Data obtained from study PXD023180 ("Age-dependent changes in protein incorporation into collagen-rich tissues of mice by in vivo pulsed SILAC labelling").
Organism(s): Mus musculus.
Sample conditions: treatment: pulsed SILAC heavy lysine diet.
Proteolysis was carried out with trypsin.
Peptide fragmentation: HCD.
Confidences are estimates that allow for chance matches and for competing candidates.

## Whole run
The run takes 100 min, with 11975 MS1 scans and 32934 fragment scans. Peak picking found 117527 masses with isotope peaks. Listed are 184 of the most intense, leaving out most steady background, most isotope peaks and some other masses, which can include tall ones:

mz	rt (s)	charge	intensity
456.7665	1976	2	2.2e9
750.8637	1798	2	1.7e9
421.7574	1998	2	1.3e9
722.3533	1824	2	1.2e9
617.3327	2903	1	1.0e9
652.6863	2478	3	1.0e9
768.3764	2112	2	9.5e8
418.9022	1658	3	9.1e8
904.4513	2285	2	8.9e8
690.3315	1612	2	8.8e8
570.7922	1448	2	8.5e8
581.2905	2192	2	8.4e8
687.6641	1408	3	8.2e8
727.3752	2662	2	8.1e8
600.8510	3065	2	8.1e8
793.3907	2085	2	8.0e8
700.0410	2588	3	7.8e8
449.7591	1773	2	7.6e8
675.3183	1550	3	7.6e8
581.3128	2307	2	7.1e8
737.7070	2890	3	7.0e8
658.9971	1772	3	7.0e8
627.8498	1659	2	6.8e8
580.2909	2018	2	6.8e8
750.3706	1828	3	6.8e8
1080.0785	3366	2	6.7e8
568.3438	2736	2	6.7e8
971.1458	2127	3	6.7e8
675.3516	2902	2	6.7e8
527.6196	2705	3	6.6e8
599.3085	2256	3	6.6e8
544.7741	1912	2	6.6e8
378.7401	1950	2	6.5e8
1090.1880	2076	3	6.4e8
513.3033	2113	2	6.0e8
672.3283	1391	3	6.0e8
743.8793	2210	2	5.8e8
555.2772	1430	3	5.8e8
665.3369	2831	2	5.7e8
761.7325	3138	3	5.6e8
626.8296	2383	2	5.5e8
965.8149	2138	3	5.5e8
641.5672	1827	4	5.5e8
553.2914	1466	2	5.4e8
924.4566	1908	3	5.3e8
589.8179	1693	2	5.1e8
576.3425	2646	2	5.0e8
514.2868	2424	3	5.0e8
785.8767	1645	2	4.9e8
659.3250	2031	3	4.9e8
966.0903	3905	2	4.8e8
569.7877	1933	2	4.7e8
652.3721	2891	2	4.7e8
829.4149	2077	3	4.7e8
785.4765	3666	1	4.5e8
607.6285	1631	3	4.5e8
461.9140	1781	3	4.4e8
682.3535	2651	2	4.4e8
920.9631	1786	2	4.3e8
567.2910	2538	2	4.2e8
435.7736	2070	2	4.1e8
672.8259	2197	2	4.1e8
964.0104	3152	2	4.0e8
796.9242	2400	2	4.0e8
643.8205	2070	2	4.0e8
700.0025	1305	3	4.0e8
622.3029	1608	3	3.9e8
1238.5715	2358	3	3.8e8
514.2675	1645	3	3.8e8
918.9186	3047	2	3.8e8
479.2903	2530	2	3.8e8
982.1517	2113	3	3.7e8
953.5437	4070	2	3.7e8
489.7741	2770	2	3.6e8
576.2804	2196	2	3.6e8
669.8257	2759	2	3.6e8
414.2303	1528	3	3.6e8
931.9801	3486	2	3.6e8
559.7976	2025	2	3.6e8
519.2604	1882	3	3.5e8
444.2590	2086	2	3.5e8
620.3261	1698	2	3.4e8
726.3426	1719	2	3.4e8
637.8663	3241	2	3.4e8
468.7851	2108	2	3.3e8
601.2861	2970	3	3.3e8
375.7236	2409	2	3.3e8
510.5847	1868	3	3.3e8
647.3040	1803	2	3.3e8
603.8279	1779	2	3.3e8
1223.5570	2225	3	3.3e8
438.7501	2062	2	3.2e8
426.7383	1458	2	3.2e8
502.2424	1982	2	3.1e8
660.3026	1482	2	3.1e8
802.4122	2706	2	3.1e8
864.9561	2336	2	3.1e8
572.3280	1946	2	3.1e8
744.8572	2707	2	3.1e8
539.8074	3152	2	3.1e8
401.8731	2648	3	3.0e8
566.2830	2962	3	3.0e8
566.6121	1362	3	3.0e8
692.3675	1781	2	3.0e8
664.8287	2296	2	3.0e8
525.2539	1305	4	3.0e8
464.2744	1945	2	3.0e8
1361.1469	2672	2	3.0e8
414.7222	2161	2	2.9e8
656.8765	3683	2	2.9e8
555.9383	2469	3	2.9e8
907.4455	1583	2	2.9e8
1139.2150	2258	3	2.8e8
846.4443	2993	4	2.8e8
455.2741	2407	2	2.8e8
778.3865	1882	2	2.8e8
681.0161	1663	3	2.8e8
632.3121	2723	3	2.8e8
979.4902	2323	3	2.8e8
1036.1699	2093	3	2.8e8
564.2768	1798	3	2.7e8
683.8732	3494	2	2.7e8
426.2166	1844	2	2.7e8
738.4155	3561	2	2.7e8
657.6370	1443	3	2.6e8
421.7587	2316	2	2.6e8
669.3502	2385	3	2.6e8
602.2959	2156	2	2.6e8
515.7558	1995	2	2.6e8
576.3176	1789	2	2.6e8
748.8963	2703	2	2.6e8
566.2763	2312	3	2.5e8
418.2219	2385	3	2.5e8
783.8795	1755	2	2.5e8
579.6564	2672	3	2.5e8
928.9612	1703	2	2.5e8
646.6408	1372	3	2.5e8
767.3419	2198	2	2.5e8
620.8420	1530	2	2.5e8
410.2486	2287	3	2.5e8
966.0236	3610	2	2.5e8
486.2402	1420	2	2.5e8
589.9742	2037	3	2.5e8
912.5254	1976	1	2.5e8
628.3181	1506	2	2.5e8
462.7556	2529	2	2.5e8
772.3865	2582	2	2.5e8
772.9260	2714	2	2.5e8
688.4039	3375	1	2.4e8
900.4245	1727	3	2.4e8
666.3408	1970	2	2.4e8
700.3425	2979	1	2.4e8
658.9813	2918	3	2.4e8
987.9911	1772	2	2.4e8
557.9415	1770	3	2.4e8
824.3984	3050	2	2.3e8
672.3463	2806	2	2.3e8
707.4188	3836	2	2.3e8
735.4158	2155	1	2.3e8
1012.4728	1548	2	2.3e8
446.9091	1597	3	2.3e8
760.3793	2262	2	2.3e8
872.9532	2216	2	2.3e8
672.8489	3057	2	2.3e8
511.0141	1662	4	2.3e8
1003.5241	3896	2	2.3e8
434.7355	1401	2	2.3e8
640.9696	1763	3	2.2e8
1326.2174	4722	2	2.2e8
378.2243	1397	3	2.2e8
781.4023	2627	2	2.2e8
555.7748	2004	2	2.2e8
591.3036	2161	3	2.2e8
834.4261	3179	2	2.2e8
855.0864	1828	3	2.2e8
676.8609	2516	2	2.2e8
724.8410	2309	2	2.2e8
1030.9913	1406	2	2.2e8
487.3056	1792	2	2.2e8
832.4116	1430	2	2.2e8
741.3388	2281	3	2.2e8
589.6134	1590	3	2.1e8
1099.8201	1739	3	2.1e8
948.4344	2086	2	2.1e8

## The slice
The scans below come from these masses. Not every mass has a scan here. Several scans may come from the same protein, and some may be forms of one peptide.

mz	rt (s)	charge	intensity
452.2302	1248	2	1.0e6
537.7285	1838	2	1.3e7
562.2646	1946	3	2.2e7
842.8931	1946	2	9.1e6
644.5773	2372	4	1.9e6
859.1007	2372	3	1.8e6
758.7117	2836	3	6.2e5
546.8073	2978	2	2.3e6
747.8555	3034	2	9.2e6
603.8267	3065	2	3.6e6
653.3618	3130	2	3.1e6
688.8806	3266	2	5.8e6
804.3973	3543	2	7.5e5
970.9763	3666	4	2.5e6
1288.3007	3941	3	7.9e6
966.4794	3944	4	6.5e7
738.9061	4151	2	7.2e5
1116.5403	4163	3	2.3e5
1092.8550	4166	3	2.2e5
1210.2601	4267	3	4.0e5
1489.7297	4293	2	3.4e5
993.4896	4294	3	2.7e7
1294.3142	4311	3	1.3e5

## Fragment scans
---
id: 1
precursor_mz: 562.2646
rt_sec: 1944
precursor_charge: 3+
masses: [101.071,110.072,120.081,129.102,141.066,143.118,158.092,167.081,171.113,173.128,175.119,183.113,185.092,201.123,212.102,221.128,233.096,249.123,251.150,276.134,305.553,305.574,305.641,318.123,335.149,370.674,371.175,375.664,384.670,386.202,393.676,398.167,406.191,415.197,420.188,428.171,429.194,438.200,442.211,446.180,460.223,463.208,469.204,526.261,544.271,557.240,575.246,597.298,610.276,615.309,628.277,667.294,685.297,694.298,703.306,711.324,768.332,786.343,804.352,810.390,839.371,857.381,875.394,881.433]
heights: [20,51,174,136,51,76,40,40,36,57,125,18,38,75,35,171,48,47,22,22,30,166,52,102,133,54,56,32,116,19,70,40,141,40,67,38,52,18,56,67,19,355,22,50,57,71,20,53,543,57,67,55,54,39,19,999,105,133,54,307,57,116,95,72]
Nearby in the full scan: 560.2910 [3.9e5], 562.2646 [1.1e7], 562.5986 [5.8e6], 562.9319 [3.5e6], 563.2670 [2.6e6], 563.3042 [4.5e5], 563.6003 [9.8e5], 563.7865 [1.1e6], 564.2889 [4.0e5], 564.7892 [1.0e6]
Top hit: EMKADAGTAVTFQC[+57.0215]R
Conf.: 0.99
From: Cartilage intermediate layer protein 2 (Cilp2, D3Z7H8)
Peak assignments:
y5 711.324
y4 610.276
y3 463.208
y6 810.390
imm(F) 120.081
TF-CO internal 221.128
b8-H2O 786.343
y2 335.149
y1 175.119
b9-H2O 857.381
y2-NH3 318.123
b9 875.394
AV-CO internal 143.118
VT internal 201.123
y7 881.433
b5-H2O 557.240
b8-H2O++ 393.676
b6-H2O 628.277
y3-NH3 446.180
VT-CO internal 173.128
b4-H2O 442.211
b3-H2O 371.175
b8 804.352
b7-H2O 685.297
y4++ 305.641
b9-H2O++ 429.194
a2 233.096
TF internal 249.123
y1-NH3 158.092
y5-NH3 694.298
AV internal 171.113
FQ internal 276.134
imm(Q) 101.071
b5 575.246
b4 460.223
KADA internal 386.202
b7 703.306
b9++ 438.200
VT-H2O internal 183.113

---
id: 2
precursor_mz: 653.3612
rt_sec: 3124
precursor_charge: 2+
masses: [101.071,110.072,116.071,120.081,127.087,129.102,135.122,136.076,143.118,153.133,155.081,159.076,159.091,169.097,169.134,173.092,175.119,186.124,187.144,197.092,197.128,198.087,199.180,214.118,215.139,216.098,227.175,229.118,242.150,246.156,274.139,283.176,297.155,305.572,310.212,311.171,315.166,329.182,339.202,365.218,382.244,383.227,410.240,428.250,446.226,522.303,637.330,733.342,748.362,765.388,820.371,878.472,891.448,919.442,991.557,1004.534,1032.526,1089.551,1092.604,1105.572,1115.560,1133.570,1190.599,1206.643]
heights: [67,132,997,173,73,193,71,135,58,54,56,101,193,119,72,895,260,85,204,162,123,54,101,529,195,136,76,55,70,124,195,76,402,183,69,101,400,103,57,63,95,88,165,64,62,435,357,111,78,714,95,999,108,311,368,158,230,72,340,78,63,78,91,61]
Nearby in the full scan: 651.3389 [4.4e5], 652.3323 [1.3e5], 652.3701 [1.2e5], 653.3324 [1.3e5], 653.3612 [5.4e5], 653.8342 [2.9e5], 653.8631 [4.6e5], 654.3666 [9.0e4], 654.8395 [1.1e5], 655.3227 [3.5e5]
Top hit: VNTLLQDYLAR
Conf.: 0.99
From: Cartilage intermediate layer protein 2 (Cilp2, D3Z7H8)
Peak assignments:
y7 878.472
y6 765.388
b2 214.118
y4 522.303
b3-H2O 297.155
b3 315.166
y8 991.557
y5 637.330
y9 1092.604
y1 175.119
TL-CO internal 187.144
TL internal 215.139
b4-H2O 410.240
b2-NH3 197.092
NT internal 216.098
imm(Y) 136.076
y2 246.156
TL-H2O internal 197.128
NTL internal 329.182
NTL-H2O internal 311.171
LL-CO internal 199.180
a2 186.124
y6-NH3 748.362
LL internal 227.175
LQ internal 242.150
imm(Q) 101.071
b4 428.250
y10 1206.643
NT-H2O internal 198.087

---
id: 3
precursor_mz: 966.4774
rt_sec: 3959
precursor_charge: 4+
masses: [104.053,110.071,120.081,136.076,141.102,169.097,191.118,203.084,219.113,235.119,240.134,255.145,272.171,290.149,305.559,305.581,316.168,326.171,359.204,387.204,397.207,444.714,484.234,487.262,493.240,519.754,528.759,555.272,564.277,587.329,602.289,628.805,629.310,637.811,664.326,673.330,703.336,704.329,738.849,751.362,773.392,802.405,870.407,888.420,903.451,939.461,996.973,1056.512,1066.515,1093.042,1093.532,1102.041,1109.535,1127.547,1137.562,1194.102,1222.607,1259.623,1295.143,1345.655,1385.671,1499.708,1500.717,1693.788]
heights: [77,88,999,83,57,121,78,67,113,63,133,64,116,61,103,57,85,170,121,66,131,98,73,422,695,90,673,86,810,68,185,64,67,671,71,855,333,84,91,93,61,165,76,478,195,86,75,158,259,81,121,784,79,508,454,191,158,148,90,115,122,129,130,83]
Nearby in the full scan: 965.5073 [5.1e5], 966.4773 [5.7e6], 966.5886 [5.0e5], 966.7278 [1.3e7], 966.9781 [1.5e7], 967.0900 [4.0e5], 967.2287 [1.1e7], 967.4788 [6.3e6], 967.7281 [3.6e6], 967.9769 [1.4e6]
Top hit: HPPLAAADDPAAFAMLAPLDALGHNYGVYTVTDQSPR
Conf.: 0.99
From: Cartilage intermediate layer protein 2 (Cilp2, D3Z7H8)
Peak assignments:
imm(F) 120.081
b14++ 673.330
b12++ 564.277
y20++ 1102.041
b10++ 493.240
b11++ 528.759
b13++ 637.811
b12 1127.547
b9 888.420
y21++ 1137.562
y4 487.262
y6 703.336
y9 1066.515
y8 903.451
y22++ 1194.102
y5 602.289
PLD internal 326.171
y7 802.405
y11 1222.607
b11 1056.512
y23++ 1259.623
PAA internal 240.134
APLD internal 397.207
y13 isotope 1500.717
y13 1499.708
y12 1385.671
y3 359.204
y20-NH3++ 1093.532
PA internal 169.097
y2 272.171
b14 1345.655
AF internal 219.113
b9++ 444.714
b15++ 738.849
y24++ 1295.143
b11-H2O++ 519.754
imm(H) 110.071
y17++ 939.461
b12-H2O++ 555.272
AML internal 316.168
y15 1693.788
imm(Y) 136.076
y20-H2O++ 1093.042
b12-H2O 1109.535
AF-CO internal 191.118
imm(M) 104.053
b9-H2O 870.407
y18++ 996.973
b10-H2O++ 484.234
b14-H2O++ 664.326
b6 587.329
AM internal 203.084
b13-H2O++ isotope 629.310
b8++ 387.204
b13-H2O++ 628.805
y2-NH3 255.145
b2 235.119
b8 773.392
AAF internal 290.149
PA-CO internal 141.102

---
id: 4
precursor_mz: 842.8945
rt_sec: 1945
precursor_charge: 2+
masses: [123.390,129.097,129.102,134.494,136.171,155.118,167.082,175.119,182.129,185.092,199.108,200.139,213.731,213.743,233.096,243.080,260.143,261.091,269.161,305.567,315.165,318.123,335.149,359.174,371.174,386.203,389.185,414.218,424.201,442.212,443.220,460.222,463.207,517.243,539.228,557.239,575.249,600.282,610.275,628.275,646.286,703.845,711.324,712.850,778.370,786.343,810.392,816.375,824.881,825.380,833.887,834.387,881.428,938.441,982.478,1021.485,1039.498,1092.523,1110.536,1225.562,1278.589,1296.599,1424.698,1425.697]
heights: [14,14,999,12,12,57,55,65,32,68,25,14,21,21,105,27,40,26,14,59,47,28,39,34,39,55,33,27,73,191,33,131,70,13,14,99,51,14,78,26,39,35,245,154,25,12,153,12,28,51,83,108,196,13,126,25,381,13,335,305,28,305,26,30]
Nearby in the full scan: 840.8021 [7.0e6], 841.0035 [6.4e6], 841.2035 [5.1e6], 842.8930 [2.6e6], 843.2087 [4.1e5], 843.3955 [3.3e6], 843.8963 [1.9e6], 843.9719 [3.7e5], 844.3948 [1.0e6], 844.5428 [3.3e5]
The same neutral mass as scan 1, at another charge and at about the same time. Shared peaks include that scan's b5, y1, y2, y3, y4, y5, y6 and y7.
Top hit: EMKADAGTAVTFQC[+57.0215]R
Conf.: 0.99
From: Cartilage intermediate layer protein 2 (Cilp2, D3Z7H8)
Peak assignments:
y9 1039.498
y10 1110.536
y11 1225.562
y12 1296.599
y5 711.324
y7 881.428
b4-H2O 442.212
y13++ 712.850
y6 810.392
b4 460.222
y8 982.478
p-H2O++ isotope 834.387
a2 233.096
b5-H2O 557.239
p-H2O++ 833.887
y4 610.275
y3 463.207
y1 175.119
KADA internal 386.203
b5 575.249
KAD internal 315.165
MK internal 260.143
b3-H2O 371.174
y2 335.149
b6 646.286
y13-H2O++ 703.845
b3 389.185
y13 isotope 1425.697
y2-NH3 318.123
y12-H2O 1278.589
b2-H2O 243.080
y13 1424.698
b6-H2O 628.275
b2 261.091
y9-H2O 1021.485
y14++ 778.370
KA internal 200.139
y10-H2O 1092.523
b8-H2O 786.343

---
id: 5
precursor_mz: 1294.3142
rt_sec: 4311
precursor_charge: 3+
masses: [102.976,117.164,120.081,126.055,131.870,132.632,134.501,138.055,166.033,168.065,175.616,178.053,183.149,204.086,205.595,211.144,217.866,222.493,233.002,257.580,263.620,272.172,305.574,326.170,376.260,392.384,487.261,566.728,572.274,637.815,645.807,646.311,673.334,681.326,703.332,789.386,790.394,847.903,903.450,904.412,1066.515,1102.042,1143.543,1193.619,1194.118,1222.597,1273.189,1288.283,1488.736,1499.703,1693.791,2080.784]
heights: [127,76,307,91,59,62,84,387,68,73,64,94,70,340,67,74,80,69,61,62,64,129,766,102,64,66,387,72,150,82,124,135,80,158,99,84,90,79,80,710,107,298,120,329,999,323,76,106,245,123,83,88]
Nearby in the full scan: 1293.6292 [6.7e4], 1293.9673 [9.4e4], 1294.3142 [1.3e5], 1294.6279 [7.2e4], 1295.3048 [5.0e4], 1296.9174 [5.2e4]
Top hit: HPP[+15.9949]LAAADDPAAFAMLAPLDALGHNYGVYTVTDQSPR selected as M+2
Conf.: 0.45
Other possibilities: HP[+15.9949]PLAAADDPAAFAMLAPLDALGHNYGVYTVTDQSPR selected as M+2, probability 0.45
The doubt is over which residue is modified.
From: Cartilage intermediate layer protein 2 (Cilp2, D3Z7H8)
Peak assignments (first sequence):
b9 904.412
y4 487.261
y11 1222.597
imm(F) 120.081
y20++ 1102.042
b29++ 1488.736
b14++ 681.326
b12++ 572.274
b13++ isotope 646.311
y2 272.172
b13++ 645.807
y13 1499.703
b12 1143.543
y9 1066.515
PLD internal 326.170
y6 703.332
b8 isotope 790.394
b8 789.386
y15 1693.791
y8 903.450
PL internal 211.144
PL-CO internal 183.149

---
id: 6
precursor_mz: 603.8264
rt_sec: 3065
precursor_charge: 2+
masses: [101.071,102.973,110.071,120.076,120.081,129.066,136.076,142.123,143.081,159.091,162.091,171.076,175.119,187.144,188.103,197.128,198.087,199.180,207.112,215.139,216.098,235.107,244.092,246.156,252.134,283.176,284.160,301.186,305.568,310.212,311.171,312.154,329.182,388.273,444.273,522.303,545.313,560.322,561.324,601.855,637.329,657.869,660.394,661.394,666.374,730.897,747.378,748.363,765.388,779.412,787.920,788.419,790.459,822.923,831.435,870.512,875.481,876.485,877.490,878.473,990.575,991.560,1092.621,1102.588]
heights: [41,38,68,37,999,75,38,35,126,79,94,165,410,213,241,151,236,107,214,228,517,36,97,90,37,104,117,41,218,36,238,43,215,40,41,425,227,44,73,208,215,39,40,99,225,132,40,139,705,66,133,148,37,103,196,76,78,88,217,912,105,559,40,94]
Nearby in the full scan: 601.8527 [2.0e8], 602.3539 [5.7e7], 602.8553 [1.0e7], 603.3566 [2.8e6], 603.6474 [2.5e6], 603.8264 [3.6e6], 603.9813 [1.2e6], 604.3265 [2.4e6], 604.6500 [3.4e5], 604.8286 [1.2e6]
Against scan 2, this peptide measures about 99.07 Da lighter. Shared peaks include scan 2's y1, y2, y4, y5, y6, y7 and y8. Moved by the same mass: that scan's b3 to 216.098 (b2 here), b4 to 329.182 (b3 here).
Top hit: NTLLQDYLAR
Conf.: 0.99
From: Cartilage intermediate layer protein 2 (Cilp2, D3Z7H8)
Peak assignments:
y7 878.473
y6 765.388
y8 991.560
b2 216.098
y4 522.303
y1 175.119
a2 188.103
b3-H2O 311.171
b2-H2O 198.087
TL internal 215.139
b3 329.182
y5 637.329
TL-CO internal 187.144
TL-H2O internal 197.128
y6-NH3 748.363
QD internal 244.092
y2 246.156
b3-NH3 312.154
a3 301.186
imm(Q) 101.071
y6-H2O 747.378
imm(Y) 136.076

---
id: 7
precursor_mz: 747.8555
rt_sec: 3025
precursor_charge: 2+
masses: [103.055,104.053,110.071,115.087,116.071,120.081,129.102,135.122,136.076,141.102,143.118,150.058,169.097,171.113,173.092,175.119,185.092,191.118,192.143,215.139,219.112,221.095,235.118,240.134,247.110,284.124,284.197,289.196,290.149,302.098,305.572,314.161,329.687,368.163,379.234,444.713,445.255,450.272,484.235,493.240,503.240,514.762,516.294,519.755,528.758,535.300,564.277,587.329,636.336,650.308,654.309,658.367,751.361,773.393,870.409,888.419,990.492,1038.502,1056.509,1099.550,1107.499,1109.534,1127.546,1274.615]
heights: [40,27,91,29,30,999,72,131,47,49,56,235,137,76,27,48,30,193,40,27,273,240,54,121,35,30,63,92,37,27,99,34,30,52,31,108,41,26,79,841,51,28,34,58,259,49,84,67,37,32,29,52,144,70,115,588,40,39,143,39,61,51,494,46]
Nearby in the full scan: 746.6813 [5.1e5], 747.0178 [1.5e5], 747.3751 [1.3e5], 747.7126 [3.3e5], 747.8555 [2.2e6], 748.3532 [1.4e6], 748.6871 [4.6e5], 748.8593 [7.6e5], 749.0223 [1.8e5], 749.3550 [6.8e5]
Compared with scan 3, this peptide measures about 2368.18 Da lighter. Shared peaks include scan 3's b8, b9, b9++, b10++, b11, b11++, b12 and b12++.
Top hit: HPPLAAADDPAAFAM
Conf.: 0.99
From: Cartilage intermediate layer protein 2 (Cilp2, D3Z7H8)
Peak assignments:
imm(F) 120.081
b10++ 493.240
b9 888.419
b12 1127.546
AF internal 219.112
b11++ 528.758
y2 221.095
y1 150.058
AF-CO internal 191.118
b11 1056.509
PA internal 169.097
PAA internal 240.134
b9-H2O 870.409
b9++ 444.713
imm(H) 110.071
b12++ 564.277
b10-H2O++ 484.235
b8 773.393
b6 587.329
b11-H2O++ 519.755
b2 235.118
b7 658.367
y3 368.163
b12-H2O 1109.534
PA-CO internal 141.102
b13 1274.615
b4 445.255
a12 1099.550
b11-H2O 1038.502
AAF internal 290.149
b3-H2O 314.161
b5 516.294
PPLA internal 379.234
DPA internal 284.124
b7++ 329.687
imm(M) 104.053
ADD internal 302.098
PPLAA internal 450.272

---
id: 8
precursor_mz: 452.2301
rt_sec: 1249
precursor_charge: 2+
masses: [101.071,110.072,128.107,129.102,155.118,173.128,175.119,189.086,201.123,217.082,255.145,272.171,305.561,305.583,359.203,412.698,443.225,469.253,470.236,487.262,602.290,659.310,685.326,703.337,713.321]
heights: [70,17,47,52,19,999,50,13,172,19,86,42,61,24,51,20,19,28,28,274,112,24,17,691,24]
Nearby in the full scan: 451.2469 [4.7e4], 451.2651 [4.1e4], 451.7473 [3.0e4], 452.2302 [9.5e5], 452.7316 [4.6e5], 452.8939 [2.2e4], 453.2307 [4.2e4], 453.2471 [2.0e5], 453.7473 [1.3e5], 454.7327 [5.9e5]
Compared with scan 3, the neutral mass is about 2959.43 Da lighter. The peaks in common include that scan's y2, y3, y4, y5 and y6.
Top hit: TVTDQSPR
Conf.: 0.99
From: Cartilage intermediate layer protein 2 (Cilp2, D3Z7H8)
Peak assignments:
a2 173.128
y6 703.337
y4 487.262
b2 201.123
y5 602.290
y2-NH3 255.145
imm(Q) 101.071
y3 359.203
y1 175.119
y2 272.171
y4-NH3 470.236
y4-H2O 469.253
p-H2O++ 443.225
TD internal 217.082
y6-H2O 685.326
TD-CO internal 189.086

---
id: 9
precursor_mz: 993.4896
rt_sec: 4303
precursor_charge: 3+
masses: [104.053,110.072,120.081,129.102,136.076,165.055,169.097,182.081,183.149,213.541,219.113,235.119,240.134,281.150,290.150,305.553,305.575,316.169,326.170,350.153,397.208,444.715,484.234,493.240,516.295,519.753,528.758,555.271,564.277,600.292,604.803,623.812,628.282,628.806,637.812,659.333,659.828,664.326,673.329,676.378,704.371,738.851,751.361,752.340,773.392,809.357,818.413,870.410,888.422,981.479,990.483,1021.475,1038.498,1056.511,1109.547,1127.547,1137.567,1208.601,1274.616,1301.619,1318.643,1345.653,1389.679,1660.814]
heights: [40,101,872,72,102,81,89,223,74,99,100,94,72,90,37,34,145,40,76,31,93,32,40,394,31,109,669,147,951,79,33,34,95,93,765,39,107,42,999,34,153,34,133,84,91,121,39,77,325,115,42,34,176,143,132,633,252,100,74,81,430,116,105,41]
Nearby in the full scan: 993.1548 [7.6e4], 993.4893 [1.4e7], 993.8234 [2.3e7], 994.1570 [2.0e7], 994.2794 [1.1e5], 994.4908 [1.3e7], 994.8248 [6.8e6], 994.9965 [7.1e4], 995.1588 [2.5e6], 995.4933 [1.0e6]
Relative to scan 3, the neutral mass is about 884.43 Da lighter. Shared peaks include that scan's b11, b11++, b12, b12++, b13++, b14, b14++ and b15++. Moved by the same mass, divided by the ion's charge: that scan's y9 to 182.081 (y1 here), y15 to 809.357 (y7 here), y20++ to 659.828 (y12++ here).
Top hit: HPPLAAADDPAAFAMLAPLDALGHNYGVY
Conf.: 0.99
From: Cartilage intermediate layer protein 2 (Cilp2, D3Z7H8)
Peak assignments:
b14++ 673.329
b12++ 564.277
imm(F) 120.081
b13++ 637.812
b11++ 528.758
b12 1127.547
y12 1318.643
b10++ 493.240
b9 888.422
y1 182.081
b11-H2O 1038.498
b12-H2O++ 555.271
b11 1056.511
y7 809.357
b14 1345.653
b11-H2O++ 519.753
y12++ 659.828
y13 1389.679
imm(Y) 136.076
imm(H) 110.072
AF internal 219.113
b2 235.119
APLD internal 397.208
b13-H2O++ 628.806
b8 773.392
y2 281.150
PA internal 169.097
y6 752.340
y12-NH3 1301.619
b9-H2O 870.410
PLD internal 326.170
b13 1274.616
PAA internal 240.134
b14-H2O++ 664.326
b17 1660.814
imm(M) 104.053
b10-H2O++ 484.234
AML internal 316.169
AAF internal 290.150
b15++ 738.851
b9++ 444.715
b5 516.295
FAM internal 350.153

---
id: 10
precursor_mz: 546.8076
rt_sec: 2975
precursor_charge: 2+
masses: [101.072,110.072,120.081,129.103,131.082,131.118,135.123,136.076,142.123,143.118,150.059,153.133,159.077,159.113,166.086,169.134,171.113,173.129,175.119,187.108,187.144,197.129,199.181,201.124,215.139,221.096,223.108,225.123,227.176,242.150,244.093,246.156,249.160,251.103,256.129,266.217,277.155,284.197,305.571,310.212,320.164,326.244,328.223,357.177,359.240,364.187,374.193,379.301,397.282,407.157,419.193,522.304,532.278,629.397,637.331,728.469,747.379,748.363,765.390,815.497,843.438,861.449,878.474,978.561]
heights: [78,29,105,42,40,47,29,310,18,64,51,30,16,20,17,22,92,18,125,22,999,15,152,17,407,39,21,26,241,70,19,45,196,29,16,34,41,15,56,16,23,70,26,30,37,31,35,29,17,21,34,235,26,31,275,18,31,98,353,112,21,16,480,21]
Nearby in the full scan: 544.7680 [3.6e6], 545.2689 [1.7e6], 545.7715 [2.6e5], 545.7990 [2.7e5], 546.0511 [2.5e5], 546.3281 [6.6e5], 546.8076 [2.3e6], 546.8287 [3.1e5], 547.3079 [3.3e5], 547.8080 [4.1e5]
Against scan 6, this peptide measures about 114.04 Da lighter. Shared peaks include scan 6's y1, y2, y4, y5, y6 and y7. Moved by the same mass: that scan's b3 to 215.139 (b2 here).
Top hit: TLLQDYLAR
Conf.: 0.99
From: Cartilage intermediate layer protein 2 (Cilp2, D3Z7H8)
Peak assignments:
a2 187.144
y7 878.474
b2 215.139
y6 765.390
imm(Y) 136.076
y5 637.331
LL internal 227.176
y4 522.304
YL-CO internal 249.160
LL-CO internal 199.181
y1 175.119
y6-NH3 748.363
imm(Q) 101.072
LQ internal 242.150
y2 246.156
YL internal 277.155
y3 359.240
y6-H2O++ 374.193
y6-H2O 747.379
LQD internal 357.177
b3 328.223
QDY internal 407.157
QD internal 244.093
b3-H2O 310.212
y7-NH3 861.449
b2-H2O 197.129

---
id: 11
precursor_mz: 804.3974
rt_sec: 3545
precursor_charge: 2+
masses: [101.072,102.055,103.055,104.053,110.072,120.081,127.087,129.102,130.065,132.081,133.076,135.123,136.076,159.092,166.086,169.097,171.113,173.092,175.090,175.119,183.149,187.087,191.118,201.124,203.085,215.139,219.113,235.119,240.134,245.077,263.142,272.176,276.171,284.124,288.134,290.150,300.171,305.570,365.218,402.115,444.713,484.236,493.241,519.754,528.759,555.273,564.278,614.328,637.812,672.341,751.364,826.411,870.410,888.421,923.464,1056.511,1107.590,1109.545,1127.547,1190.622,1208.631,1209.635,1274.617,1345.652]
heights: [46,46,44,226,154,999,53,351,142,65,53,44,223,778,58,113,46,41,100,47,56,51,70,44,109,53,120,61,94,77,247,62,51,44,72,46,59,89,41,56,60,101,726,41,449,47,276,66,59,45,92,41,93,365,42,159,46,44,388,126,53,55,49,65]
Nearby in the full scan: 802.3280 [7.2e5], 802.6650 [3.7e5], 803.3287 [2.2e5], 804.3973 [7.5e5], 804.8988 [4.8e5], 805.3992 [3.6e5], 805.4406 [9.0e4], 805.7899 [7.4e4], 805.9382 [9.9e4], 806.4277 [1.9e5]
Relative to scan 7, this peptide measures about 113.08 Da heavier. The peaks in common include that scan's b9, b9++, b10++, b11, b11++, b12, b12++ and b13. Shifted by that mass: that scan's y1 to 263.142 (y2 here).
Top hit: HPPLAAADDPAAFAML
Conf.: 0.85
Other possibilities: none of these, probability 0.15
From: Cartilage intermediate layer protein 2 (Cilp2, D3Z7H8)
Peak assignments:
imm(F) 120.081
b10++ 493.241
b11++ 528.759
b12 1127.547
b9 888.421
b12++ 564.278
y2 263.142
imm(M) 104.053
b11 1056.511
imm(H) 110.072
AF internal 219.113
PA internal 169.097
AM internal 203.085
b10-H2O++ 484.236
AM-CO internal 175.090
PAA internal 240.134
b9-H2O 870.410
AF-CO internal 191.118
b14 1345.652
b2 235.119
b9++ 444.713
b13++ 637.812
b13 1274.617
b12-H2O++ 555.273
AAF internal 290.150
b12-H2O 1109.545
DPA internal 284.124
b11-H2O++ 519.754

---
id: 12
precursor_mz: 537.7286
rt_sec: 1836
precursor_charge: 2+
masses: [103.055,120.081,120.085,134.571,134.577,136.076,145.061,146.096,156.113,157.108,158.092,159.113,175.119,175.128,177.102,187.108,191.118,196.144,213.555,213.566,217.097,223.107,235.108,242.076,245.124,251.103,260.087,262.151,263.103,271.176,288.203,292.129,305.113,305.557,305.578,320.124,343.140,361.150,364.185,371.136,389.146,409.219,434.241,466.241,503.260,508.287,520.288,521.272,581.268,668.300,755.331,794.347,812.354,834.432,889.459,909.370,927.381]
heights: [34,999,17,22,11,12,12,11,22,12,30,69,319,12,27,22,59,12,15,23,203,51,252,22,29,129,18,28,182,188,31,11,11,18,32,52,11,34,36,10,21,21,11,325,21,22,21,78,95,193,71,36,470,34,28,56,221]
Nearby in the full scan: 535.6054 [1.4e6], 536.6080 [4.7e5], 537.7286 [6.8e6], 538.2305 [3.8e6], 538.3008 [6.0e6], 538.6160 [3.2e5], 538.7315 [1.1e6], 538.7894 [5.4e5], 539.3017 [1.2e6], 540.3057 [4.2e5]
Top hit: FDGSSDGFSR
Conf.: 0.99
From: Cartilage intermediate layer protein 2 (Cilp2, D3Z7H8)
Peak assignments:
imm(F) 120.081
y8 812.354
y4 466.241
y1 175.119
a2 235.108
y9 927.381
y6 668.300
b2 263.103
y5 581.268
y7 755.331
y9-H2O 909.370
b3 320.124
y8-H2O 794.347
y1-NH3 158.092
y2-NH3 245.124
y2 262.151
DGS-H2O internal 242.076
b4-H2O 389.146
y3 409.219
DGS internal 260.087
y1-H2O 157.108
GS internal 145.061
a3 292.129

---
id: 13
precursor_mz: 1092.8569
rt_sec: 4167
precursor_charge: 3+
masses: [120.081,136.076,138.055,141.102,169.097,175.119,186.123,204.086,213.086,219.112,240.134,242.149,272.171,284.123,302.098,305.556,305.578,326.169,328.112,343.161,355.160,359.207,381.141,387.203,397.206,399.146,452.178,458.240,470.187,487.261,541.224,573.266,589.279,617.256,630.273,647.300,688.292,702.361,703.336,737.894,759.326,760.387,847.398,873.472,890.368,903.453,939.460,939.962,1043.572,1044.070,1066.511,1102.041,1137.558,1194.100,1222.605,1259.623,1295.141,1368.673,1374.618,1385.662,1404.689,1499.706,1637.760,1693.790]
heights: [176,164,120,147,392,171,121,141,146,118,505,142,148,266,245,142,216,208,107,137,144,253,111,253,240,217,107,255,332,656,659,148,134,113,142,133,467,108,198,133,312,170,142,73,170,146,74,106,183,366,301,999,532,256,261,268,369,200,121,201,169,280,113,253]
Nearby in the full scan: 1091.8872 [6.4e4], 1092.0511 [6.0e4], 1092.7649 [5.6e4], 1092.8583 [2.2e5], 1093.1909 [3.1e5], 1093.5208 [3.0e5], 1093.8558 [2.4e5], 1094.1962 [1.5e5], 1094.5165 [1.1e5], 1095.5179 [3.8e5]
Against scan 3, this peptide measures about 586.33 Da lighter. Recurring here: scan 3's y13, y15, y17++, y20++, y21++, y22++, y23++ and y24++. Moved by the same mass: that scan's b11 to 470.187 (b5 here), b12 to 541.224 (b6 here), b14 to 759.326 (b8 here).
Top hit: ADDPAAFAMLAPLDALGHNYGVYTVTDQSPR
Conf.: 0.99
From: Cartilage intermediate layer protein 2 (Cilp2, D3Z7H8)
Peak assignments:
y20++ 1102.041
b6 541.224
y4 487.261
y21++ 1137.558
PAA internal 240.134
b7 688.292
PA internal 169.097
y24++ 1295.141
b5 470.187
b8 759.326
y9 1066.511
y13 1499.706
y23++ 1259.623
DPA internal 284.123
y11 1222.605
y22++ 1194.100
PAAFA internal 458.240
PAAF internal 387.203
y3 359.207
y15 1693.790
b3 302.098
APLD internal 397.206
b4 399.146
PLD internal 326.169
y12 1385.662
y25++ 1368.673
y6 703.336
imm(F) 120.081
y1 175.119
b9 890.368
imm(Y) 136.076
y2 272.171
PA-CO internal 141.102
y8 903.453
DP internal 213.086
DPAA internal 355.160
ALG internal 242.149
y15++ 847.398
PAAFAM internal 589.279
AF internal 219.112
b4-H2O 381.141
DDP internal 328.112
b5-H2O 452.178
y17++ isotope 939.962
y17++ 939.460

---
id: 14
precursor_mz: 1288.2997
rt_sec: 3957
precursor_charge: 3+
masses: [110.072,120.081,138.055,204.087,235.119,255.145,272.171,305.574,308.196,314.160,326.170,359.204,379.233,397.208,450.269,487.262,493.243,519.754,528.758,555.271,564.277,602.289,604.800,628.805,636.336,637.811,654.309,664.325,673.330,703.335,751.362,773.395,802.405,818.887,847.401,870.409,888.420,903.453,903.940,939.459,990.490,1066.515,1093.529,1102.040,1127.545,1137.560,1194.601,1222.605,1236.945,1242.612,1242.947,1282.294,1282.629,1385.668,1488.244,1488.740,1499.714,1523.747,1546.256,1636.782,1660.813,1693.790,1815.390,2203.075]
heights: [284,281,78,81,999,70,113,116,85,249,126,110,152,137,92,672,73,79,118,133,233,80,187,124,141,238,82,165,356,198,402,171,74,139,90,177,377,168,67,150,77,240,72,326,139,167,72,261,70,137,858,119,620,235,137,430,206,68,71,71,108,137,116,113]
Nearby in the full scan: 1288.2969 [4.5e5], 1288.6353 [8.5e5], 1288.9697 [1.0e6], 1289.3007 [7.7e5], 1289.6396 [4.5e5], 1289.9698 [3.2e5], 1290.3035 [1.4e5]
Same neutral mass as scan 3, at another charge and at about the same time. Recurring here: that scan's y9, y11, y12, y13, y15, y17++, y20++ and y21++.
Top hit: HPPLAAADDPAAFAMLAPLDALGHNYGVYTVTDQSPR
Conf.: 0.99
From: Cartilage intermediate layer protein 2 (Cilp2, D3Z7H8)
Peak assignments:
b2 235.119
y4 487.262
p-NH3+++ 1282.629
y28++ isotope 1488.740
b9 888.420
b14++ 673.330
y20++ 1102.040
imm(H) 110.072
imm(F) 120.081
y11 1222.605
b3-H2O 314.160
y9 1066.515
b13++ 637.811
y12 1385.668
b12++ 564.277
y13 1499.714
y6 703.335
b9-H2O 870.409
b8 773.395
y8 903.453
y21++ 1137.560
b14-H2O++ 664.325
PPLA internal 379.233
y17++ 939.459
b12 1127.545
y14++ 818.887
y36+++ 1242.612
y28++ 1488.244
APLD internal 397.208
y15 1693.790
b12-H2O++ 555.271
PLD internal 326.170
b13-H2O++ 628.805
p-H2O+++ 1282.294
b11++ 528.758
y2 272.171
y20 2203.075
y3 359.204
b17 1660.813
PPLAA internal 450.269
y15++ 847.401
PPL internal 308.196
y5 602.289
b11-H2O++ 519.754
y7 802.405
b10++ 493.243
y20-NH3++ 1093.529
y14 1636.782
y2-NH3 255.145
y16++ 903.940

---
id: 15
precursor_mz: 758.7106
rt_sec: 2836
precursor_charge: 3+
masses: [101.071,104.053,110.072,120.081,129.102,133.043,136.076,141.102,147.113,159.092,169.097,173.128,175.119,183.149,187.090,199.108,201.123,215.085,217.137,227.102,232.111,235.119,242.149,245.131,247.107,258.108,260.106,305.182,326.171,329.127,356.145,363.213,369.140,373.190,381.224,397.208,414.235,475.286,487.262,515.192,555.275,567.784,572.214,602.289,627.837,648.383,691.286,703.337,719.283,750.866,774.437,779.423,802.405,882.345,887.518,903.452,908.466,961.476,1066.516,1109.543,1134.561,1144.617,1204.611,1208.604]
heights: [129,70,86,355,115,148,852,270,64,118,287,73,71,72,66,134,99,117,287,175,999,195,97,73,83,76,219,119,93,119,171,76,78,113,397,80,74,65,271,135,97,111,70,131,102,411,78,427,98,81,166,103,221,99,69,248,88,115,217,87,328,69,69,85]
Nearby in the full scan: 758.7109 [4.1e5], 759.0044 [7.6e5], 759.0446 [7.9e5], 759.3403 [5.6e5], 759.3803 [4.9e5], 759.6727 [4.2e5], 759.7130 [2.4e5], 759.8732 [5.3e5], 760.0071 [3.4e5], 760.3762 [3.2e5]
Against scan 13, this peptide measures about 1002.44 Da lighter. Shared peaks include scan 13's y1, y4, y6, y8 and y9.
Top hit: APLDALGHNYGVYTVTDQSPR
Conf.: 0.99
From: Cartilage intermediate layer protein 2 (Cilp2, D3Z7H8)
Peak assignments:
imm(Y) 136.076
y6 703.337
b2 169.097
y4 487.262
a2 141.102
y8 903.452
y7 802.405
y9 1066.516
y5 602.289
imm(Q) 101.071
b11++ 555.275
ALG internal 242.149
PLD internal 326.171
b11 1109.543
imm(H) 110.072
b12 1208.604
b4 397.208
y1 175.119

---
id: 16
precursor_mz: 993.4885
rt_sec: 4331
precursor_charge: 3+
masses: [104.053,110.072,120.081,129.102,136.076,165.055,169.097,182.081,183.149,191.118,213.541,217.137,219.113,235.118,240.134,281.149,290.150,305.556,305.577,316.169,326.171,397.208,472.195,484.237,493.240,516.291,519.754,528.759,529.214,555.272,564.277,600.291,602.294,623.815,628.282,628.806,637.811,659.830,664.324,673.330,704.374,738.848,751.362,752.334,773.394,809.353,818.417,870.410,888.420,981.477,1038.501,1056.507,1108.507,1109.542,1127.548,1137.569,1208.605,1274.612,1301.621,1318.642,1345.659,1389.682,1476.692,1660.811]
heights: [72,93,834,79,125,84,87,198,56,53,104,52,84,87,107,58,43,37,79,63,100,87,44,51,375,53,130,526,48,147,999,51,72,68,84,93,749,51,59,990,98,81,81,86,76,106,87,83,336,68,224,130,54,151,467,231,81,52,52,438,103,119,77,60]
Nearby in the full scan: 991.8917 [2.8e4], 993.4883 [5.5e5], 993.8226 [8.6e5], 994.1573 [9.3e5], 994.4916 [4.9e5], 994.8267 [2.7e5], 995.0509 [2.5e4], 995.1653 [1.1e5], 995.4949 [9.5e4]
Same precursor as scan 9 and at about the same time. The peaks in common include that scan's b17, y1, y2, y6, y7, y12, y12++ and y13.
Top hit: HPPLAAADDPAAFAMLAPLDALGHNYGVY
Conf.: 0.99
From: Cartilage intermediate layer protein 2 (Cilp2, D3Z7H8)
Peak assignments:
b12++ 564.277
b14++ 673.330
imm(F) 120.081
b13++ 637.811
b11++ 528.759
b12 1127.548
y12 1318.642
b10++ 493.240
b9 888.420
b11-H2O 1038.501
y1 182.081
b12-H2O 1109.542
b12-H2O++ 555.272
b11-H2O++ 519.754
b11 1056.507
imm(Y) 136.076
y13 1389.682
PAA internal 240.134
y7 809.353
b14 1345.659
PLD internal 326.171
b13-H2O++ 628.806
imm(H) 110.072
b2 235.118
PA internal 169.097
APLD internal 397.208
y6 752.334
AF internal 219.113
b9-H2O 870.410
b15++ 738.848
b15 1476.692
b8 773.394
imm(M) 104.053
y11-H2O++ 602.294
AML internal 316.169
b17 1660.811
b14-H2O++ 664.324
y2 281.149
y10 1108.507
AF-CO internal 191.118
b5 516.291
b13 1274.612
y12-NH3 1301.621
b10-H2O++ 484.237
y12++ 659.830
GHNY internal 472.195
AAF internal 290.150

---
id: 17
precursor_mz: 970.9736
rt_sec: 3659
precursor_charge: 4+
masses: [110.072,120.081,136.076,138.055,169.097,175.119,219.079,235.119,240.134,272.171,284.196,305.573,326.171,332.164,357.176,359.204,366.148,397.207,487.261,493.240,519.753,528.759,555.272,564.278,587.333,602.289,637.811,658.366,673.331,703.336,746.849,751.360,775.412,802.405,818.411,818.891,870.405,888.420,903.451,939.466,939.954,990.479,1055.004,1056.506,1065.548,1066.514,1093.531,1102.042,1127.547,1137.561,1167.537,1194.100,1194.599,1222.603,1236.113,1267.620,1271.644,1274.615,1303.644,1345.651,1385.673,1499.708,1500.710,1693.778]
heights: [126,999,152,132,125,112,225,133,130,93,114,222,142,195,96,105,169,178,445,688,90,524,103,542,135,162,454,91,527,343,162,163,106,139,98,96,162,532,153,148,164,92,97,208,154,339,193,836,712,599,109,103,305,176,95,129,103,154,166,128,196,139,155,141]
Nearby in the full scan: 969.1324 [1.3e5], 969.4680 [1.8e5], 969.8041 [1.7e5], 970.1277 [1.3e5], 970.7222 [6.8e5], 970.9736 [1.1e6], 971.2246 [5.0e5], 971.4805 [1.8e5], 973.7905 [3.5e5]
Top hit: HPPLAAADDPAAFAM[+15.9949]LAPLDALGHNYGVYTVTDQSPR selected as M+2
Conf.: 0.99
From: Cartilage intermediate layer protein 2 (Cilp2, D3Z7H8)
Peak assignments:
imm(F) 120.081
y20++ 1102.042
b12 1127.547
b10++ 493.240
y21++ 1137.561
b12++ 564.278
b9 888.420
b14++ 673.331
b11++ 528.759
b13++ 637.811
y4 487.261
y6 703.336
y9 1066.514
y22++ isotope 1194.599
AM[+15.9949] internal 219.079
b11 1056.506
y12 1385.673
AM[+15.9949]L internal 332.164
APLD internal 397.207
y11 1222.603
FAM[+15.9949] internal 366.148
b15++ 746.849
y5 602.289
b9-H2O 870.405
y13 isotope 1500.710
b13 1274.615
y8 903.451
imm(Y) 136.076
y17++ 939.466
PLD internal 326.171
y15 1693.778
y13 1499.708
y7 802.405
b6 587.333
b2 235.119
PAA internal 240.134
y23++ 1267.620
b14 1345.651
imm(H) 110.072
PA internal 169.097
y1 175.119
y3 359.204
b12-H2O++ 555.272
y22++ 1194.100
y14++ 818.891
DALG internal 357.176
y2 272.171
b7 658.366
b11-H2O++ 519.753

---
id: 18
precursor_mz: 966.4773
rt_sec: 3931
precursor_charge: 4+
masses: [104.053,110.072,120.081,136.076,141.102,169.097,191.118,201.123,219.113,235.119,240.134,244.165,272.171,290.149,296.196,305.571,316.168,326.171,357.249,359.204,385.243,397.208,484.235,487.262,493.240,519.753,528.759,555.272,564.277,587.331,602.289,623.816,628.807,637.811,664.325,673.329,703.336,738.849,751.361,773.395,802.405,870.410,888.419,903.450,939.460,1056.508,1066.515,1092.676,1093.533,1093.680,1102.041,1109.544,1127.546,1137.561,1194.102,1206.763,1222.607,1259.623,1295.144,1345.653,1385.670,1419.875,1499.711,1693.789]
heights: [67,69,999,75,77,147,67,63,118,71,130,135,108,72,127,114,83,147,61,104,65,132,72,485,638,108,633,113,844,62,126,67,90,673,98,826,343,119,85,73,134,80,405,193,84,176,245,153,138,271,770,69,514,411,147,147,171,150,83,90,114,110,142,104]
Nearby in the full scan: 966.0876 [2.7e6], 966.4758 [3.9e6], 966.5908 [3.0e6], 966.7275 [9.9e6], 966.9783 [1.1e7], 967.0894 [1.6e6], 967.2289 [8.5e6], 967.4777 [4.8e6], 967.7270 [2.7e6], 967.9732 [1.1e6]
The same precursor as scan 3 and at about the same time. Shared peaks include that scan's y13, y15, y17++, y20++, y21++, y22++, y23++ and y24++.
Top hit: HPPLAAADDPAAFAMLAPLDALGHNYGVYTVTDQSPR
Conf.: 0.99
From: Cartilage intermediate layer protein 2 (Cilp2, D3Z7H8)
Peak assignments:
imm(F) 120.081
b12++ 564.277
b14++ 673.329
y20++ 1102.041
b13++ 637.811
b10++ 493.240
b11++ 528.759
b12 1127.546
y4 487.262
y21++ 1137.561
b9 888.419
y6 703.336
y9 1066.515
y8 903.450
b11 1056.508
y11 1222.607
y23++ 1259.623
PA internal 169.097
PLD internal 326.171
y22++ 1194.102
y13 1499.711
y20-NH3++ 1093.533
y7 802.405
APLD internal 397.208
PAA internal 240.134
y5 602.289
b15++ 738.849
AF internal 219.113
y12 1385.670
b12-H2O++ 555.272
y2 272.171
b11-H2O++ 519.753
y3 359.204
y15 1693.789
b14-H2O++ 664.325
b14 1345.653
b13-H2O++ 628.807
y17++ 939.460
AML internal 316.168
y24++ 1295.144
b9-H2O 870.410
PA-CO internal 141.102
imm(Y) 136.076
b8 773.395
AAF internal 290.149
b10-H2O++ 484.235
b2 235.119
b12-H2O 1109.544
imm(H) 110.072
imm(M) 104.053
AF-CO internal 191.118
TV internal 201.123
b6 587.331

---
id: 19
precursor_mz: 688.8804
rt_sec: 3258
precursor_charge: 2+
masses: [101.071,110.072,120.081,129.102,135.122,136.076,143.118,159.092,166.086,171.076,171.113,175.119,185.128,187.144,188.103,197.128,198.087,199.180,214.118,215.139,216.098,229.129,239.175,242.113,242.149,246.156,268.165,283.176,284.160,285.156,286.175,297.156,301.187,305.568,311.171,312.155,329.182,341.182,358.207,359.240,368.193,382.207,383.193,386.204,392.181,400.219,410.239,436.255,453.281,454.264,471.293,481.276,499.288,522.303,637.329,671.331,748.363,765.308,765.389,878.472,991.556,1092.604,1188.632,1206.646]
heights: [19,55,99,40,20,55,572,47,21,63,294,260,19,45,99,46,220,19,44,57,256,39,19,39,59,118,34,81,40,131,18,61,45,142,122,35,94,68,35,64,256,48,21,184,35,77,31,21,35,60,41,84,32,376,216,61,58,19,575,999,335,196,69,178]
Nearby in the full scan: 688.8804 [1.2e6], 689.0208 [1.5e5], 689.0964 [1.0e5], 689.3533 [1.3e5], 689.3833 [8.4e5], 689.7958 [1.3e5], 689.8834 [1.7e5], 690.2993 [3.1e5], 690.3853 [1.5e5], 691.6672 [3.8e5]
Against scan 2, the neutral mass is about 71.04 Da heavier. Recurring here: scan 2's y2, y4, y5, y6, y7, y8, y9 and y10. Shifted by that mass: scan 2's b2 to 285.156 (b3 here), b3 to 386.204 (b4 here), b4 to 499.288 (b5 here).
Top hit: AVNTLLQDYLAR
Conf.: 0.99
From: Cartilage intermediate layer protein 2 (Cilp2, D3Z7H8)
Peak assignments:
y7 878.472
y6 765.389
a2 143.118
y4 522.303
y8 991.556
b2 171.113
y1 175.119
NT internal 216.098
b4-H2O 368.193
NT-H2O internal 198.087
y5 637.329
y9 1092.604
b4 386.204
y10 1206.646
b3 285.156
NTL-H2O internal 311.171
y2 246.156
NT-CO internal 188.103
NTL internal 329.182
b5-H2O 481.276
y10-H2O 1188.632
y3 359.240
LQ internal 242.149
y6-NH3 748.363
TL internal 215.139
imm(Y) 136.076
TL-H2O internal 197.128
TL-CO internal 187.144
VN internal 214.118
a5 471.293
y2-NH3 229.129
a4 358.207
DYL internal 392.181
b5 499.288
imm(Q) 101.071
LA internal 185.128

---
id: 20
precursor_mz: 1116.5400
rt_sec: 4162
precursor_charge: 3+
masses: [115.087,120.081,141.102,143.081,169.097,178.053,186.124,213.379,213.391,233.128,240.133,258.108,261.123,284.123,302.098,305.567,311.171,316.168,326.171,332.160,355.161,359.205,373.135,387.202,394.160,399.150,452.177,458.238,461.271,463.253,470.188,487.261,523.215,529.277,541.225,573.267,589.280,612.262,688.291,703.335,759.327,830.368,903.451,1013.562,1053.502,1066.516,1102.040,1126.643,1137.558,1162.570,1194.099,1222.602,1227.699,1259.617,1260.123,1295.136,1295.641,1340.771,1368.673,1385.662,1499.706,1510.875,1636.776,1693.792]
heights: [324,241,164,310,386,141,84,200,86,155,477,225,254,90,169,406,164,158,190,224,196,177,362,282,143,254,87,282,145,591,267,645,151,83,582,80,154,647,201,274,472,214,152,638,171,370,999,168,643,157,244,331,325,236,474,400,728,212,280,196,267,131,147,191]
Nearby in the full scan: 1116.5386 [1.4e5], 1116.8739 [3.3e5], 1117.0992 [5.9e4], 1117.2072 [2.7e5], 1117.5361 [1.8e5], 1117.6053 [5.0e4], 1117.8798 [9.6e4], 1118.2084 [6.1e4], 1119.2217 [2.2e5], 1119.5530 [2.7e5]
Relative to scan 13, this peptide measures about 71.05 Da heavier. The peaks in common include that scan's y13, y15, y20++, y21++, y22++, y23++, y24++ and y25++. Shifted by that mass: that scan's b4 to 470.188 (b5 here), b5 to 541.225 (b6 here), b6 to 612.262 (b7 here), b7 to 759.327 (b8 here), b8 to 830.368 (b9 here).
Top hit: AADDPAAFAMLAPLDALGHNYGVYTVTDQSPR
Conf.: 0.99
From: Cartilage intermediate layer protein 2 (Cilp2, D3Z7H8)
Peak assignments:
y20++ 1102.040
y24++ isotope 1295.641
b7 612.262
y4 487.261
y21++ 1137.558
VYTV internal 463.253
b6 541.225
PAA internal 240.133
y23++ isotope 1260.123
b8 759.327
y24++ 1295.136
PA internal 169.097
y9 1066.516
b4 373.135
y11 1222.602
a2 115.087
b2 143.081
PAAFA internal 458.238
PAAF internal 387.202
y25++ 1368.673
y6 703.335
b5 470.188
y13 1499.706
ADDP internal 399.150
y22++ 1194.099
imm(F) 120.081
y23++ 1259.617
b3 258.108
b9 830.368
DPAA internal 355.161
y12 1385.662
y15 1693.792
PLD internal 326.171
y3 359.205
y19++ 1053.502
ADD internal 302.098
PA-CO internal 141.102
AML internal 316.168
PAAFAM internal 589.280
y8 903.451
b6-H2O 523.215
y14 1636.776
DPA internal 284.123
b5-H2O 452.177

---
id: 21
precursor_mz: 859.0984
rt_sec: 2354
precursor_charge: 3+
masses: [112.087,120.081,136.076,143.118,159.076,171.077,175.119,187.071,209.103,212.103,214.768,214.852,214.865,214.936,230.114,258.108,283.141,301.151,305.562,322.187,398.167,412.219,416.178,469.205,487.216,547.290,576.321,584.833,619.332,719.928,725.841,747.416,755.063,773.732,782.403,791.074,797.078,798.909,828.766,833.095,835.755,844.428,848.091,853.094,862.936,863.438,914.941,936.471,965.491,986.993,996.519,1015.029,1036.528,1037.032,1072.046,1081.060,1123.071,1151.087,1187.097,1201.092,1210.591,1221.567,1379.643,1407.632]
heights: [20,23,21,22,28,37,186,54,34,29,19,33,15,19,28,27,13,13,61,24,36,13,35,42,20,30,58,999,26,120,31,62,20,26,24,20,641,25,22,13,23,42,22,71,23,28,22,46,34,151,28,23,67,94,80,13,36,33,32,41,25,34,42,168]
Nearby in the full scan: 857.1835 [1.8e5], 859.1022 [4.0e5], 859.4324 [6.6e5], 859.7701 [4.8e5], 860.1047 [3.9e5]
Top hit: ADAGTAVTFQC[+57.0215]REPPARPSLFQR
Conf.: 0.90
From: Cartilage intermediate layer protein 2 (Cilp2, D3Z7H8)
Peak assignments:
y10++ 584.833
y21+++ 797.078
y1 175.119
b13 1407.632
y16-NH3++ 986.993
y17-NH3++ isotope 1037.032
y18-NH3++ 1072.046
p-H2O+++ 853.094
y17-NH3++ 1036.528
y6 747.416
y10-NH3++ 576.321
b2 187.071
y15-NH3++ 936.471
a13 1379.643
b6-H2O 469.205
b22++ 1201.092
b5-H2O 398.167
b5 416.178
y20-NH3++ 1151.087
a2 159.076
a3 230.114
y14-NH3++ isotope 863.438
b3 258.108
y13-NH3++ 798.909
y14-NH3++ 862.936
imm(F) 120.081
b17++ 914.941
imm(R-NH3) 112.087
b6 487.216
AGTA internal 301.151

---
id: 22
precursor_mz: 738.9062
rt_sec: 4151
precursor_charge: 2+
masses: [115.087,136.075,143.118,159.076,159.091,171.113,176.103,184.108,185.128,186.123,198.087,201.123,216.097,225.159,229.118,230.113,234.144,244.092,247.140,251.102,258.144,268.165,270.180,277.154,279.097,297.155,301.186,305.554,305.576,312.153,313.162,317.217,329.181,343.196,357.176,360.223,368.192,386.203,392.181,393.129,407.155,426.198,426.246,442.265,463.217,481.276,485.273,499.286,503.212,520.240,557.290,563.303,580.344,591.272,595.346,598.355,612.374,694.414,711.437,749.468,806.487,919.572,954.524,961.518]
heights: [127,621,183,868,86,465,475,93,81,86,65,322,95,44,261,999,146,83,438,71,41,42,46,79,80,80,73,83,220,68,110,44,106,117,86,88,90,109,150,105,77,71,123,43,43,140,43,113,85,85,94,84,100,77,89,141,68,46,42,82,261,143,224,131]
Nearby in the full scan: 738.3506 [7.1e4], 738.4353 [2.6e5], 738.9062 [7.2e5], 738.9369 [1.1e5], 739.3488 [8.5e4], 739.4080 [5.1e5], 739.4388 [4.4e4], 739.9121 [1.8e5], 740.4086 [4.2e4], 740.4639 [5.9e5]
Top hit: VAVNTLLQDYLAR[+0.9840]
Conf.: 0.90
From: Cartilage intermediate layer protein 2 (Cilp2, D3Z7H8)
Peak assignments:
y2-NH3 230.113
y1-NH3 159.076
imm(Y) 136.075
y1 176.103
b2 171.113
y2 247.140
b9 954.524
a2 143.118
DYL internal 392.181
b6 598.355
y3-NH3 343.196
AVNT internal 386.203
NTL internal 329.181
b6-H2O 580.344
NT internal 216.097
y3 360.223
LQD internal 357.176
LQDY internal 520.240
QD internal 244.092
LA internal 185.128
DY internal 279.097
YL internal 277.154
QDY internal 407.155
DY-CO internal 251.102
NT-H2O internal 198.087
b3 270.180
b7-NH3 694.414
b5 485.273
DYLA internal 463.217
NTLL internal 442.265
b7 711.437

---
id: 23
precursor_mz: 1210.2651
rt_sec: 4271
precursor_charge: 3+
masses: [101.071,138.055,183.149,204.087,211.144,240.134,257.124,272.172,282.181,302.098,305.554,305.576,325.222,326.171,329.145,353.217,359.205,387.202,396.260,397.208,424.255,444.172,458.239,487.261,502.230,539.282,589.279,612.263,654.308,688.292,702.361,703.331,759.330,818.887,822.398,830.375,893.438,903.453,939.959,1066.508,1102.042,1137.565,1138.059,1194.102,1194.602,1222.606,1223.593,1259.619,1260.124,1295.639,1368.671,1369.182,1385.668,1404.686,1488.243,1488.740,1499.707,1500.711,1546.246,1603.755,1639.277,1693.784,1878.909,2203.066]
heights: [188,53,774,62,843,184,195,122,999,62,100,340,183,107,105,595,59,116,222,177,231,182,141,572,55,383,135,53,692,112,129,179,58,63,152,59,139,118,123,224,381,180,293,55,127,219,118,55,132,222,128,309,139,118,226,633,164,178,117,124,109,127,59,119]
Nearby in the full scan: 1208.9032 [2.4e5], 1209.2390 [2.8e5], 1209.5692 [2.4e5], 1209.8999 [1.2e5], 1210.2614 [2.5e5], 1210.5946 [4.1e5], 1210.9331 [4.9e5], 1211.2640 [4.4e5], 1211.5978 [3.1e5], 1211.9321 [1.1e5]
Against scan 14, this peptide measures about 234.10 Da lighter. The peaks in common include that scan's y12, y13, y14++, y15, y20, y20++, y21++ and y28++. Moved by the same mass: scan 14's b8 to 539.282 (b6 here), b9 to 654.308 (b7 here), b12 to 893.438 (b10 here).
Top hit: PLAAADDPAAFAMLAPLDALGHNYGVYTVTDQSPR
Conf.: 0.99
From: Cartilage intermediate layer protein 2 (Cilp2, D3Z7H8)
Peak assignments:
b3 282.181
b2 211.144
a2 183.149
b7 654.308
y28++ isotope 1488.740
b4 353.217
y4 487.261
b6 539.282
y20++ 1102.042
y25++ isotope 1369.182
y21++ isotope 1138.059
b5 424.255
y28++ 1488.243
y9 1066.508
a5 396.260
y11 1222.606
imm(Q) 101.071
PAA internal 240.134
a4 325.222
y21++ 1137.565
y6 703.331
y13 isotope 1500.711
APLD internal 397.208
y13 1499.707
b9 822.398
PAAFA internal 458.239
y12 1385.668
b10 893.438
PAAFAM internal 589.279
y23++ isotope 1260.124
y25++ 1368.671
y15 1693.784
y22++ isotope 1194.602
y2 272.172
y20 2203.066
b25-H2O++ 1223.593
y8 903.453
PAAF internal 387.202
PLD internal 326.171
AAAD internal 329.145
y14++ 818.887
ADD internal 302.098
y3 359.205
y23++ 1259.619
y22++ 1194.102

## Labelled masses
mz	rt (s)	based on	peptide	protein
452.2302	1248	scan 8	TVTDQSPR	Cilp2
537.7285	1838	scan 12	FDGSSDGFSR	Cilp2
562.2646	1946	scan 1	EMKADAGTAVTFQC[+57.0215]R	Cilp2
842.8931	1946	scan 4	EMKADAGTAVTFQC[+57.0215]R	Cilp2
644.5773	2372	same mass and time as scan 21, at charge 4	ADAGTAVTFQC[+57.0215]REPPARPSLFQR	Cilp2
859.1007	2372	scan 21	ADAGTAVTFQC[+57.0215]REPPARPSLFQR	Cilp2
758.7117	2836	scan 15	APLDALGHNYGVYTVTDQSPR	Cilp2
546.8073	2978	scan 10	TLLQDYLAR	Cilp2
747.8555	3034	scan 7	HPPLAAADDPAAFAM	Cilp2
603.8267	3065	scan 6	NTLLQDYLAR	Cilp2
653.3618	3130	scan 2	VNTLLQDYLAR	Cilp2
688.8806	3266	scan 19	AVNTLLQDYLAR	Cilp2
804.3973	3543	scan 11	HPPLAAADDPAAFAML	Cilp2
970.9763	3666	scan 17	HPPLAAADDPAAFAM[+15.9949]LAPLDALGHNYGVYTVTDQSPR selected as M+2	Cilp2
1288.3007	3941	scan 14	HPPLAAADDPAAFAMLAPLDALGHNYGVYTVTDQSPR	Cilp2
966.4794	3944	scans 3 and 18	HPPLAAADDPAAFAMLAPLDALGHNYGVYTVTDQSPR	Cilp2
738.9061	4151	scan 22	VAVNTLLQDYLAR[+0.9840]	Cilp2
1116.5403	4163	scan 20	AADDPAAFAMLAPLDALGHNYGVYTVTDQSPR	Cilp2
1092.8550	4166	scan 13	ADDPAAFAMLAPLDALGHNYGVYTVTDQSPR	Cilp2
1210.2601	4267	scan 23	PLAAADDPAAFAMLAPLDALGHNYGVYTVTDQSPR	Cilp2
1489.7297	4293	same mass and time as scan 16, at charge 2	HPPLAAADDPAAFAMLAPLDALGHNYGVY	Cilp2
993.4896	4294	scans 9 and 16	HPPLAAADDPAAFAMLAPLDALGHNYGVY	Cilp2
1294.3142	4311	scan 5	HPP[+15.9949]LAAADDPAAFAMLAPLDALGHNYGVYTVTDQSPR selected as M+2 (site uncertain)	Cilp2

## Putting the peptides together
- Scans 1, 2, 3, 4, 5, 6, 7, 8, 9, 10, 11, 12, 13, 14, 15, 16, 17, 18, 19, 20, 21, 22 and 23: 17 peptides of Cartilage intermediate layer protein 2 (Cilp2, D3Z7H8). These scans cover residues 1027-1076 and 1087-1122 of its 1162 residues.